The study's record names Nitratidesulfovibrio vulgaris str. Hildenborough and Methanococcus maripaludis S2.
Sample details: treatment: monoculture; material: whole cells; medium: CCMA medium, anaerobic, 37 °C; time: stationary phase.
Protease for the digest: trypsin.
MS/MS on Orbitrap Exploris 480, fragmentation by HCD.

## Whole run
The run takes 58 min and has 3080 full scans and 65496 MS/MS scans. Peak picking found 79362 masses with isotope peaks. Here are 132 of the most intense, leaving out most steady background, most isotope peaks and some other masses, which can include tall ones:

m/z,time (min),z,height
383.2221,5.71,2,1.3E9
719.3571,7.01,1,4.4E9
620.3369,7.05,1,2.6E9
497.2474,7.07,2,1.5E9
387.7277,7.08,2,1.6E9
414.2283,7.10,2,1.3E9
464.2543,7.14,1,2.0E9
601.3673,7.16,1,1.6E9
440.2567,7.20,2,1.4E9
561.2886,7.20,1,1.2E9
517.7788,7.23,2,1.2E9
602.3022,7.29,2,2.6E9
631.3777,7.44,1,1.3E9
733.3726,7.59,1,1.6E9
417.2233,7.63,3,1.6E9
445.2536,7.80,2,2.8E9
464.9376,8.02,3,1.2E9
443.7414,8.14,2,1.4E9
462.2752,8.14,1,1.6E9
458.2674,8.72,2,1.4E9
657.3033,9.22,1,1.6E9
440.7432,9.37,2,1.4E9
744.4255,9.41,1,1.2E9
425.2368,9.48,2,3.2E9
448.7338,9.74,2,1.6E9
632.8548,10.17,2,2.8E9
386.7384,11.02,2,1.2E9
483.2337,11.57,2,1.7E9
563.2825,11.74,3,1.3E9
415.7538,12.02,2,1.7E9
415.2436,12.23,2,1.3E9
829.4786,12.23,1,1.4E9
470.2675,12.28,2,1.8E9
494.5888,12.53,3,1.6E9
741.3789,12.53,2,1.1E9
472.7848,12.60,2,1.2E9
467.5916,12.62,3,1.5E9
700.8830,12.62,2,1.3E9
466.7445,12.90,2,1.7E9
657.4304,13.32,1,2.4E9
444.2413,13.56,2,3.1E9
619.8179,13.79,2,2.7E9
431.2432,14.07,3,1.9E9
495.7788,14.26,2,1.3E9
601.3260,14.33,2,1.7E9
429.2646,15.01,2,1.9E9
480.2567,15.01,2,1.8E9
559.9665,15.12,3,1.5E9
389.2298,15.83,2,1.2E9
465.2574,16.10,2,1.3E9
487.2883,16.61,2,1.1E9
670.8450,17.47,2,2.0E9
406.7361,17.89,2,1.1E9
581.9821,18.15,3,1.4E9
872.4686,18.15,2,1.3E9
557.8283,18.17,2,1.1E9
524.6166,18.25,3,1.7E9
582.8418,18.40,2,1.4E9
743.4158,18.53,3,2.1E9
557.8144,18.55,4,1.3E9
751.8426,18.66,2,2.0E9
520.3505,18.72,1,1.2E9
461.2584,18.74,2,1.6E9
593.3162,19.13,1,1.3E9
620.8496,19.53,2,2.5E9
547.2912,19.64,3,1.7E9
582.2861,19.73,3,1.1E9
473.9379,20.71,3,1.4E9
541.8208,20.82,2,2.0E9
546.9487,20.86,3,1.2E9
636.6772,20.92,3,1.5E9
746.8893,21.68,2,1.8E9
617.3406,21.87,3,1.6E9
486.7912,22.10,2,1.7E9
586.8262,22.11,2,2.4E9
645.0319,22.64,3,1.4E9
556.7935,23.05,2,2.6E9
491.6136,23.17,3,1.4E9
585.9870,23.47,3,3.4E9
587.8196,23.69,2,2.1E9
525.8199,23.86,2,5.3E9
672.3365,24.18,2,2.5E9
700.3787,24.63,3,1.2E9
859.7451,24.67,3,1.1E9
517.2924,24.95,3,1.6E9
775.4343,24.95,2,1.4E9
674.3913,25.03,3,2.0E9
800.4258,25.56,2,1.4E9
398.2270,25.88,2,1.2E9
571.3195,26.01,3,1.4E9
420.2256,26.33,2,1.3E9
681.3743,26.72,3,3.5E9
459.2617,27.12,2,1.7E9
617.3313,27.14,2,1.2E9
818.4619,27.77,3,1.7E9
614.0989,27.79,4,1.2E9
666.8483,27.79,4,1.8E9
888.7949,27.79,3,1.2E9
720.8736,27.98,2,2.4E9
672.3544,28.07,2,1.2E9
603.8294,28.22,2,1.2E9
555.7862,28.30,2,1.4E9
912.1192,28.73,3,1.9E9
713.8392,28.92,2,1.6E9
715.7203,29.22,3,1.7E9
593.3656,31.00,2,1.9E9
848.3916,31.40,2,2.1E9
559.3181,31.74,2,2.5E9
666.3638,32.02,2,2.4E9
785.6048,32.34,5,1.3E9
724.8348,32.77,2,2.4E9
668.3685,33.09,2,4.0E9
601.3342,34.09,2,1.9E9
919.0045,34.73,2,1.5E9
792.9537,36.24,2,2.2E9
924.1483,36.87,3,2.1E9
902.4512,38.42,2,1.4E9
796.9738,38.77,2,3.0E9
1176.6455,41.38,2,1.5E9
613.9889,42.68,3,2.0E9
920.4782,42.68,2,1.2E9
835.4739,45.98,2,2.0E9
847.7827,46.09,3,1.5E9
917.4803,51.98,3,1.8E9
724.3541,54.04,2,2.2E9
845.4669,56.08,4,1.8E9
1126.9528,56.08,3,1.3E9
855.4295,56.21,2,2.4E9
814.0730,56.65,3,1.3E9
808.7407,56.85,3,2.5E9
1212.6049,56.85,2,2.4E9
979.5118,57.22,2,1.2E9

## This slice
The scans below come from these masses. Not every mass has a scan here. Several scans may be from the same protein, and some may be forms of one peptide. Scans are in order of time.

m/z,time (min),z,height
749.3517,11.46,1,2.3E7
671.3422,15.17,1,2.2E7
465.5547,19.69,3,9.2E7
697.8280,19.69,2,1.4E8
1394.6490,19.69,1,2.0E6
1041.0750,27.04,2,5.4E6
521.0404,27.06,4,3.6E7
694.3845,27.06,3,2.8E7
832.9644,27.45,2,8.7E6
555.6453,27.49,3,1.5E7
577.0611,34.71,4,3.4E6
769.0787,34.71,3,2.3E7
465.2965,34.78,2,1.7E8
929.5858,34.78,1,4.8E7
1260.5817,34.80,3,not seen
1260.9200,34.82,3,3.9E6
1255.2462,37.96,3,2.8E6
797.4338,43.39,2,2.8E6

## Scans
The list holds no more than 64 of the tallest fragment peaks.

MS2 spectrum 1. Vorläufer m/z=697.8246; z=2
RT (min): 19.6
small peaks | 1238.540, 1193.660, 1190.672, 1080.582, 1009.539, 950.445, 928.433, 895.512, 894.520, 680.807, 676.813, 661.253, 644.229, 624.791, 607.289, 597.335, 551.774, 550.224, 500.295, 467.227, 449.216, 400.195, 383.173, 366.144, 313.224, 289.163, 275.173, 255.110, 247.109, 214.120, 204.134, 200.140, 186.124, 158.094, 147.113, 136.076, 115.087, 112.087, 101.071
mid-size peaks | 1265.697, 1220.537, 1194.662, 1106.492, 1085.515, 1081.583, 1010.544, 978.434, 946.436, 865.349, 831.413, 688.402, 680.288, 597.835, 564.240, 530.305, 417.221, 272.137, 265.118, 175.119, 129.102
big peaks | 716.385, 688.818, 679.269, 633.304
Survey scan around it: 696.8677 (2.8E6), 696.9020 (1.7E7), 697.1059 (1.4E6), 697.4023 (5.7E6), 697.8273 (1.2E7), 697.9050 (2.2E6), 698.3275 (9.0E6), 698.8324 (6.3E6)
Peptide matches:
1. EYRDDWIQNR (fairly high, 90%)
Source protein: Tungsten containing formylmethanofuran dehydrogenase, subunit A (fwdA, Q6LXU8)
Fragment annotation: imm(Q) 101.07, imm(R-NH3) 112.09, imm(Y) 136.08, y1-NH3 158.09, y1 175.12, a2 265.12, y2-NH3 272.14, y2 289.16, y3-NH3 400.20, y3 417.22, b3 449.22, y4 530.31, int. YRDD 550.22, y8²⁺ 551.77, b4 564.24, y9-NH3²⁺ 624.79, y9²⁺ 633.30, b5-H2O 661.25, b5 679.27, prec-H2O²⁺ 688.82, y5 716.39, y6 831.41, b6 865.35, y7-H2O 928.43, y7 946.44, b7 978.43, y8-NH3 1085.52, b8 1106.49, b9 1220.54

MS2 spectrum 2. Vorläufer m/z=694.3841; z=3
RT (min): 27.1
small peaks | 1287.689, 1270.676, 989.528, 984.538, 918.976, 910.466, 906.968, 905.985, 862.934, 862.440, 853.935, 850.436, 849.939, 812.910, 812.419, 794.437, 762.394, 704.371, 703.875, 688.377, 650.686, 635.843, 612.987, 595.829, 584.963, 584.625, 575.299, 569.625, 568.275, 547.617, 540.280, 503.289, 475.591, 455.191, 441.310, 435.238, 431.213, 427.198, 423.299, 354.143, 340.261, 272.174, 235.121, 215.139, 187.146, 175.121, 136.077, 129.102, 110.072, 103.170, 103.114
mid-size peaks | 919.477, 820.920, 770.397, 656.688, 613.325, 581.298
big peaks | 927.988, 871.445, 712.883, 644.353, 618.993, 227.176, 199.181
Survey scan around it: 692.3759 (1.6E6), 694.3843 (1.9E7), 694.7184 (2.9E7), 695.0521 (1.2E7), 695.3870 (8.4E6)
Peptide matches:
1. LILTTDHPNAGPFIRYPR (high, 99%)
Source protein: Tungsten containing formylmethanofuran dehydrogenase, subunit A (fwdA, Q6LXU8)
Fragment annotation: imm(H) 110.07, imm(Y) 136.08, y1 175.12, int. LT-CO 187.15, a2 199.18, int. LT 215.14, b2 227.18, int. HP 235.12, y2 272.17, b3 340.26, int. TDH 354.14, b4-H2O 423.30, int. LTTD 431.21, y3 435.24, b4 441.31, int. TTDH 455.19, y8²⁺ 503.29, y15³⁺ 581.30, y10²⁺ 595.83, y16³⁺ 618.99, y11-NH3²⁺ 635.84, y11²⁺ 644.35, y17³⁺ 656.69, prec-H2O³⁺ 688.38, y12-NH3²⁺ 704.37, y12²⁺ 712.88, y13²⁺ 770.40, b7 794.44, y14-NH3²⁺ 812.42, y14²⁺ 820.92, y15-H2O²⁺ 862.44, y15-NH3²⁺ 862.93, y15²⁺ 871.45, y16-H2O²⁺ 918.98, y16-NH3²⁺ 919.48, y16²⁺ 927.99, y17²⁺ 984.54, y11-NH3 1270.68, y11 1287.69

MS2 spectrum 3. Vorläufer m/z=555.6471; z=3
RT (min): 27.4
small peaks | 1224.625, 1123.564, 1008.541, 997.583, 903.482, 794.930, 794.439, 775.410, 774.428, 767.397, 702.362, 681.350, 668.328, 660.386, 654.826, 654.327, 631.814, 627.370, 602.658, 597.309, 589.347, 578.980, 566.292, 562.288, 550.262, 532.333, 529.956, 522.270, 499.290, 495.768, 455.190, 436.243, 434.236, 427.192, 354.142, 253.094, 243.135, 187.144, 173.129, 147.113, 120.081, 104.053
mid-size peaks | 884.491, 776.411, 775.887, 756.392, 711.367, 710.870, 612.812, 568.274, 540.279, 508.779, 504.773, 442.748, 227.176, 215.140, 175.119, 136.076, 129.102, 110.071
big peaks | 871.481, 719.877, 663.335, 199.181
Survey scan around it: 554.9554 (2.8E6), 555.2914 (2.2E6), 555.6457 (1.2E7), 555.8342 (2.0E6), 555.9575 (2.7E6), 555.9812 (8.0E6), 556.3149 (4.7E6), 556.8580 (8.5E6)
Compared with scan 2, this peptide measures about 416.21 Da lighter. Shared peaks include scan 2's b2, b7 and y1. Moved by the same mass, divided by the ion's charge: scan 2's y11 to 871.48 (y8 here), y11²⁺ to 436.24 (y8²⁺ here), y12²⁺ to 504.77 (y9²⁺ here), y13²⁺ to 562.29 (y10²⁺ here), y14²⁺ to 612.81 (y11²⁺ here).
Peptide matches:
1. LILTTDHPNAGPFIR (high, 99%)
Source protein: Tungsten containing formylmethanofuran dehydrogenase, subunit A (fwdA, Q6LXU8)
Fragment annotation: imm(H) 110.07, imm(F) 120.08, y1 175.12, int. LT-CO 187.14, a2 199.18, int. LT 215.14, b2 227.18, int. DH 253.09, int. TDH 354.14, y8²⁺ 436.24, int. TTDH 455.19, y9²⁺ 504.77, y10²⁺ 562.29, y5 589.35, y11²⁺ 612.81, y12-H2O²⁺ 654.33, y12-NH3²⁺ 654.83, y6 660.39, y12²⁺ 663.34, y13-H2O²⁺ 710.87, y13-NH3²⁺ 711.37, y13²⁺ 719.88, y7 774.43, b7 794.44, y8 871.48, y9 1008.54, y10 1123.56, y11 1224.63

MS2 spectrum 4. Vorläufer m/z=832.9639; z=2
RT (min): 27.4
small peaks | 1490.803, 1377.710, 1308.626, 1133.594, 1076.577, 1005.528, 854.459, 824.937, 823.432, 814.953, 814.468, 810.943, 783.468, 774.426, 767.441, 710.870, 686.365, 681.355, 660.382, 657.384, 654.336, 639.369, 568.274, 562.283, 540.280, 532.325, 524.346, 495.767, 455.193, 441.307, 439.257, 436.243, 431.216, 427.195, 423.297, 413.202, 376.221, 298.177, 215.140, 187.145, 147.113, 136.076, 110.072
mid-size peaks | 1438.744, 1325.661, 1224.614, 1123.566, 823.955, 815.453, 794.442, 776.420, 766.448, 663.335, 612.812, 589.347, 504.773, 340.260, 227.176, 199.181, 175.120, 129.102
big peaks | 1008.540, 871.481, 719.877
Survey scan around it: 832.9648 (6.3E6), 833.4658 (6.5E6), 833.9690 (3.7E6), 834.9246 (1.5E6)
The same neutral mass as scan 3, at another charge and at about the same time. The peaks in common include that scan's y9, y9²⁺, y10, y10²⁺, y11, y11²⁺, y12²⁺ and y13²⁺.
Peptide matches:
1. LILTTDHPNAGPFIR (high, 99%)
Source protein: Tungsten containing formylmethanofuran dehydrogenase, subunit A (fwdA, Q6LXU8)
Fragment annotation: imm(H) 110.07, y1 175.12, int. LT-CO 187.15, a2 199.18, int. LT 215.14, b2 227.18, b3 340.26, b4-H2O 423.30, int. LTTD 431.22, y8²⁺ 436.24, b4 441.31, int. TTDH 455.19, y9²⁺ 504.77, b5-H2O 524.35, y4 532.33, y10²⁺ 562.28, y5 589.35, y11²⁺ 612.81, b6-H2O 639.37, y12-H2O²⁺ 654.34, b6 657.38, y6 660.38, y12²⁺ 663.34, y13-H2O²⁺ 710.87, y13²⁺ 719.88, a7 766.45, y7 774.43, y14²⁺ 776.42, b7 794.44, prec-H2O²⁺ 823.96, y8-NH3 854.46, y8 871.48, y9 1008.54, b10 1076.58, y10 1123.57, b11 1133.59, y11 1224.61, y12-NH3 1308.63, y12 1325.66, b13 1377.71, y13 1438.74, b14 1490.80

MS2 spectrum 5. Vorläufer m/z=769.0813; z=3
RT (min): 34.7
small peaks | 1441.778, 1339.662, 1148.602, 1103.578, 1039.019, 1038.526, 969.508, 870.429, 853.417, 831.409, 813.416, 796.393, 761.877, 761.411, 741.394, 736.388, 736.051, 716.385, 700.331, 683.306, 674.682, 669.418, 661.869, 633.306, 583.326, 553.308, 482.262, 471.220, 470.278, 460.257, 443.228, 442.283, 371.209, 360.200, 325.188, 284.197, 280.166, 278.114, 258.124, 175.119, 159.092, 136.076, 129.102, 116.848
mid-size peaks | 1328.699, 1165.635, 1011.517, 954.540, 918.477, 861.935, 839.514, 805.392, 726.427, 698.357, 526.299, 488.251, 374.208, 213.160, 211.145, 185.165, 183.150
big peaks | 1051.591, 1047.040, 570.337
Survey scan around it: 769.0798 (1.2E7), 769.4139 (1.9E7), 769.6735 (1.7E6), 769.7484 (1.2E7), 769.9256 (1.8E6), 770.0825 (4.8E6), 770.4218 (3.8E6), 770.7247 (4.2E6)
Against scan 1, the neutral mass is about 910.59 Da heavier. Recurring here: that scan's y1, y5, y6 and y9²⁺.
Peptide matches:
1. VIAWLLSKEYRDDWIQNR (high, 99%)
Source protein: Tungsten containing formylmethanofuran dehydrogenase, subunit A (fwdA, Q6LXU8)
Fragment annotation: imm(Y) 136.08, imm(W) 159.09, y1 175.12, a2 185.17, b2 213.16, b3 284.20, int. IAW 371.21, a4 442.28, b4 470.28, y9²⁺ 633.31, y15³⁺ 674.68, y16³⁺ 698.36, y5 716.39, y17³⁺ 736.05, y17³⁺ isotope 736.39, y11²⁺ 761.88, y12-H2O²⁺ 796.39, y12²⁺ 805.39, y6 831.41, y13-NH3²⁺ 853.42, y13²⁺ 861.94, y14²⁺ 918.48, y15²⁺ 1011.52, y16-NH3²⁺ 1038.53, y16-NH3²⁺ isotope 1039.02, y16²⁺ 1047.04, y17²⁺ 1103.58

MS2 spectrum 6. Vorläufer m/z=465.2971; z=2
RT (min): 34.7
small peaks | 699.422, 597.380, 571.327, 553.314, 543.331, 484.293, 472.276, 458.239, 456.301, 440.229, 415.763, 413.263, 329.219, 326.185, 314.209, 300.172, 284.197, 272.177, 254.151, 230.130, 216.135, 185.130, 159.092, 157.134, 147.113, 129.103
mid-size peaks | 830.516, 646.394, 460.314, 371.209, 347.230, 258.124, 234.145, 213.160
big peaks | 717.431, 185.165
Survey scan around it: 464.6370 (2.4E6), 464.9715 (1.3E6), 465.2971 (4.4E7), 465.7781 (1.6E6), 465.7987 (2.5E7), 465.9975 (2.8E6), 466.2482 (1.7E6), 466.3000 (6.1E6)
Relative to scan 5, the neutral mass is about 1375.64 Da lighter. Recurring here: that scan's b2 and b3. Moved by the same mass, divided by the ion's charge: that scan's y17²⁺ to 415.76 (y7²⁺ here).
Peptide matches:
1. VIAWLLSK (high, 99%)
Source protein: Tungsten containing formylmethanofuran dehydrogenase, subunit A (fwdA, Q6LXU8)
Fragment annotation: y1-H2O 129.10, y1 147.11, int. IA-CO 157.13, imm(W) 159.09, int. IA 185.13, a2 185.17, b2 213.16, y2-H2O 216.14, int. AW-CO 230.13, y2 234.15, int. AW 258.12, int. WL-CO 272.18, b3 284.20, int. WL 300.17, int. LLS 314.21, y3-H2O 329.22, y3 347.23, int. IAW 371.21, y7²⁺ 415.76, y4 460.31, int. IAWL 484.29, y5 646.39, y6-H2O 699.42, y6 717.43, y7 830.52

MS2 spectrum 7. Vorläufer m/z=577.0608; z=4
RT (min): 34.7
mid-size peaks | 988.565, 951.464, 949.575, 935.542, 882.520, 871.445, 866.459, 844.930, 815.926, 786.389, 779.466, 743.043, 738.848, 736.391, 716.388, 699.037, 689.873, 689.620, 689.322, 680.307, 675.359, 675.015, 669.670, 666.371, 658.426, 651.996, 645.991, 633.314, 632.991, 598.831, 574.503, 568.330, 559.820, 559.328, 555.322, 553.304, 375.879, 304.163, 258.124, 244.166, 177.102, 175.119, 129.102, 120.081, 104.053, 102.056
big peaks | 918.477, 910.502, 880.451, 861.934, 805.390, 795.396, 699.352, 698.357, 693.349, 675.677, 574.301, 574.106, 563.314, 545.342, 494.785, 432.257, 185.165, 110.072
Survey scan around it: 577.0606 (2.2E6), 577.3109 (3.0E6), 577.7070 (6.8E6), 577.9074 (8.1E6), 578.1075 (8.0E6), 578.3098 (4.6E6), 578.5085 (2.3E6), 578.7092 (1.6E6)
The same neutral mass as scan 5, at another charge and at about the same time. The peaks in common include that scan's y1, y5, y9²⁺, y12²⁺, y13²⁺, y14²⁺ and y16³⁺.
Peptide matches:
1. VIAWLLSKEYRDDWIQNR (fairly high, 90%)
Source protein: Tungsten containing formylmethanofuran dehydrogenase, subunit A (fwdA, Q6LXU8)
Fragment annotation: imm(E) 102.06, y1 175.12, a2 185.17, y9²⁺ 633.31, y10-NH3²⁺ 689.32, y16³⁺ 698.36, y5-NH3 699.35, y5 716.39, y12²⁺ 805.39, y13²⁺ 861.93, y14²⁺ 918.48
Likely also present: EGGLRFGEMERDVLVAHGAAMLLKER (5+), giving y2 304.16, y3 432.26, y4 545.34, y5 658.43, y9 988.57

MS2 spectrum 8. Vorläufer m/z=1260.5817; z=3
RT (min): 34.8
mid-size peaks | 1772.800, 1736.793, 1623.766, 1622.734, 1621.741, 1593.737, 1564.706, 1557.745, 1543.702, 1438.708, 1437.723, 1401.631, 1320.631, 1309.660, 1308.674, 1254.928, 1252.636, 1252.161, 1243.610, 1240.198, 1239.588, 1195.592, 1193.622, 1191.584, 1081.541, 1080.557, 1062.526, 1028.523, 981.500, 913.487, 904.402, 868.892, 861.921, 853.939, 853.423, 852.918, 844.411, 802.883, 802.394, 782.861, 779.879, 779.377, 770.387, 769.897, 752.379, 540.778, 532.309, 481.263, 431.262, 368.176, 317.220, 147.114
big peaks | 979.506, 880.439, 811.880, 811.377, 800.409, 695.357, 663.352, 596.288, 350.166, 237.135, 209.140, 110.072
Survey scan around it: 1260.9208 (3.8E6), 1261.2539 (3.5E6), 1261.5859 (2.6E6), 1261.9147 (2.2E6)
Peptide matches:
1. HVMIDVGQVTLDETTTMTADGPM[Oxidation]EYDLHMTNGLK (high, 99%)
Source protein: Tungsten containing formylmethanofuran dehydrogenase, subunit A (fwdA, Q6LXU8)
Fragment annotation: imm(H) 110.07, y1 147.11, a2 209.14, b2 237.14, y3 317.22, b3-H2O 350.17, b3 368.18, y4 431.26, b4 481.26, y5 532.31, b10²⁺ 540.78, b5 596.29, y6 663.35, b6 695.36, b7 752.38, y14-CH4SO²⁺ 779.38, y14-CH4SO²⁺ isotope 779.88, y13²⁺ 782.86, y7 800.41, y14²⁺ 811.38, y14²⁺ isotope 811.88, b16-H2O²⁺ 861.92, y15²⁺ 868.89, b8 880.44, y16²⁺ 904.40, y8 913.49, b9 979.51, y9 1028.52, b10 1080.56, y10 1191.58, b11 1193.62, b12 1308.67, y11 1320.63, b13 1437.72, y14-CH4SO 1557.75, y13 1564.71, y14 1621.74, y14 isotope 1622.73, y15 1736.79

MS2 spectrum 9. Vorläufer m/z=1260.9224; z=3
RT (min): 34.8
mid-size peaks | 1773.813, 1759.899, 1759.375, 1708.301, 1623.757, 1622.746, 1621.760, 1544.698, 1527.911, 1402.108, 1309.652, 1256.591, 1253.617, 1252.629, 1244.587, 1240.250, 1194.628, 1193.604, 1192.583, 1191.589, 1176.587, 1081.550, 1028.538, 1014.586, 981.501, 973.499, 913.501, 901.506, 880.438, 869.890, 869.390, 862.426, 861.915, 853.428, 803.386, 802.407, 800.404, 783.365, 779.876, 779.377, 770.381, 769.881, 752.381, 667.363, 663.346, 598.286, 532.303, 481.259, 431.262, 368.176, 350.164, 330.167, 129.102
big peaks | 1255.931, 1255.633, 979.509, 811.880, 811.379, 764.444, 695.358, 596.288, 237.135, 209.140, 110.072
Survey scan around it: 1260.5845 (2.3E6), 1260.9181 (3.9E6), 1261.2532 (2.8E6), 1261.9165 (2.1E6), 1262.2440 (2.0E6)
Peptide matches:
1. HVMIDVGQVTLDETTTMTADGPM[Oxidation]EYDLHMTNGLK with an M+1 precursor (medium, 75%)
2. HVMIDVGQVTLDETTTM[Oxidation]TADGPMEYDLHMTNGLK with an M+1 precursor (very low, 15%)
3. HVMIDVGQVTLDETTTMTADGP[Oxidation]MEYDLHMTNGLK with an M+1 precursor (very low, 10%)
Source protein: Tungsten containing formylmethanofuran dehydrogenase, subunit A (fwdA, Q6LXU8)
Fragment annotation (first sequence): imm(H) 110.07, y1-H2O 129.10, a2 209.14, b2 237.14, int. TLD 330.17, b3-H2O 350.16, b3 368.18, y4 431.26, b4 481.26, y5 532.30, b5 596.29, y6 663.35, a6 667.36, b6 695.36, b7 752.38, b14²⁺ 769.88, b14²⁺ isotope 770.38, y14-CH4SO²⁺ 779.38, y14-CH4SO²⁺ isotope 779.88, y7 800.40, y14²⁺ 811.38, y14²⁺ isotope 811.88, b16-H2O²⁺ 861.92, b8-H2O 862.43, b8 880.44, y8 913.50, b9 979.51, y9 1028.54, y10 1191.59, y10 isotope 1192.58, y14 1621.76

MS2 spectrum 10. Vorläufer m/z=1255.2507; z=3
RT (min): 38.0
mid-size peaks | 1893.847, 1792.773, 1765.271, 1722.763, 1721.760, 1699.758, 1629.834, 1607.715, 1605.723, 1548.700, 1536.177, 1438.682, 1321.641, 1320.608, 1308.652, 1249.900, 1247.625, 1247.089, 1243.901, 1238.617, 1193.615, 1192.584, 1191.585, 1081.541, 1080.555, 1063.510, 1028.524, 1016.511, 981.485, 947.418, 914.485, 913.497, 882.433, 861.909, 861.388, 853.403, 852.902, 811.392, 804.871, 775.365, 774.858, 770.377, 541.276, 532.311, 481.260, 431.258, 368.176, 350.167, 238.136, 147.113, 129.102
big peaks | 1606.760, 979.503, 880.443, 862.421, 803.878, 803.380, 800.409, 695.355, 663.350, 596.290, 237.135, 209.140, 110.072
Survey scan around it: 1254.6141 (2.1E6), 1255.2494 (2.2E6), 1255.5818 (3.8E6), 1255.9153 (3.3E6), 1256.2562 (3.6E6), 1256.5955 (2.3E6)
Compared with scan 8, this peptide measures about 15.99 Da lighter. Recurring here: that scan's y4, y5, y6, y7, y8, y9, y10 and y11. Shifted by that mass, divided by the ion's charge: that scan's y13 to 1548.70, y13²⁺ to 774.86, y14 to 1605.72, y14²⁺ to 803.38.
Peptide matches:
1. HVMIDVGQVTLDETTTMTADGPMEYDLHMTNGLK (high, 99%)
Source protein: Tungsten containing formylmethanofuran dehydrogenase, subunit A (fwdA, Q6LXU8)
Fragment annotation: imm(H) 110.07, y1-H2O 129.10, y1 147.11, a2 209.14, b2 237.14, b3-H2O 350.17, b3 368.18, y4 431.26, b4 481.26, y5 532.31, b5 596.29, y6 663.35, b6 695.36, y13²⁺ 774.86, y13²⁺ isotope 775.37, y7 800.41, y14²⁺ 803.38, y14²⁺ isotope 803.88, b15-H2O²⁺ 811.39, b16-H2O²⁺ 861.91, b8-H2O 862.42, b8 880.44, y8 913.50, b9 979.50, y9 1028.52, b10-NH3 1063.51, b10 1080.56, y10 1191.59, y10 isotope 1192.58, b11 1193.62, b12 1308.65, y11 1320.61, y13 1548.70, y14 1605.72, b29-H2O²⁺ 1607.72

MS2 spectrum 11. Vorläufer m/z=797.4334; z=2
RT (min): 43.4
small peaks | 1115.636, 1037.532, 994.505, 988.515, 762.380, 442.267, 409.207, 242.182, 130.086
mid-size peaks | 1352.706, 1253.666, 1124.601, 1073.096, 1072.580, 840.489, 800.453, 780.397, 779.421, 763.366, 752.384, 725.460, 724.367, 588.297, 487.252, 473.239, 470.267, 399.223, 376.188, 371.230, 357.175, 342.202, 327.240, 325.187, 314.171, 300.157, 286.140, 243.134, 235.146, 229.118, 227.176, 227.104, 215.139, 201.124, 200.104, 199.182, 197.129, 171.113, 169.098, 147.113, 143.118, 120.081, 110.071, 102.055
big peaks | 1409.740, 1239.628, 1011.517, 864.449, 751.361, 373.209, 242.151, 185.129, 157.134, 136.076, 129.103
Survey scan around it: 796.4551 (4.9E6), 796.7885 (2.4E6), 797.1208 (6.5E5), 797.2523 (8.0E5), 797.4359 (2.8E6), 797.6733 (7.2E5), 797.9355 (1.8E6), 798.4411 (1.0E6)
Peptide matches:
1. AIGLDIFLYTNPEK (high, 99%)
Source protein: Tungsten containing formylmethanofuran dehydrogenase, subunit A (fwdA, Q6LXU8)
Fragment annotation: imm(E) 102.06, imm(F) 120.08, y1-H2O 129.10, y1-NH3 130.09, imm(Y) 136.08, int. IG-CO 143.12, y1 147.11, a2 157.13, int. IG 171.11, b2 185.13, int. LD-CO 201.12, int. PE 227.10, int. LD 229.12, b3 242.15, int. GLD 286.14, int. LDI 342.20, y3 373.21, int. DIF 376.19, int. IGLD 399.22, a5 442.27, b5 470.27, y4 487.25, y5 588.30, y6 751.36, y7 864.45, y8 1011.52, y9 1124.60, y10 1239.63, y11 1352.71, y12 1409.74

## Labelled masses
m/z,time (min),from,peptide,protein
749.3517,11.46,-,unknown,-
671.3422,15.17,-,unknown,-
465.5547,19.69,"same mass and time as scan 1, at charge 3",EYRDDWIQNR,fwdA
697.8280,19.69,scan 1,EYRDDWIQNR,fwdA
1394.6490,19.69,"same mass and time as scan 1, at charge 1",EYRDDWIQNR,fwdA
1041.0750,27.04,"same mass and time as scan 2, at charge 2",LILTTDHPNAGPFIRYPR,fwdA
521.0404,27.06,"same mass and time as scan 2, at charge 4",LILTTDHPNAGPFIRYPR,fwdA
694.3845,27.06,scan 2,LILTTDHPNAGPFIRYPR,fwdA
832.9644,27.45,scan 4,LILTTDHPNAGPFIR,fwdA
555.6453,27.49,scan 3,LILTTDHPNAGPFIR,fwdA
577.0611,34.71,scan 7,VIAWLLSKEYRDDWIQNR,fwdA
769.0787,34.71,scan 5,VIAWLLSKEYRDDWIQNR,fwdA
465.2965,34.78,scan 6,VIAWLLSK,fwdA
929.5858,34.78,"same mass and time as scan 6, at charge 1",VIAWLLSK,fwdA
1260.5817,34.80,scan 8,HVMIDVGQVTLDETTTMTADGPM[Oxidation]EYDLHMTNGLK,fwdA
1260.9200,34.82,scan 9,HVMIDVGQVTLDETTTMTADGPM[Oxidation]EYDLHMTNGLK with an M+1 precursor (site uncertain),fwdA
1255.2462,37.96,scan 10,HVMIDVGQVTLDETTTMTADGPMEYDLHMTNGLK,fwdA
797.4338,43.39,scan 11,AIGLDIFLYTNPEK,fwdA

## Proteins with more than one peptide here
- Scans 1, 2, 3, 4, 5, 6, 7, 8, 9, 10 and 11: 7 peptides of Tungsten containing formylmethanofuran dehydrogenase, subunit A (fwdA, Q6LXU8). These scans cover residues 301-334 and 365-414 of its 567 residues.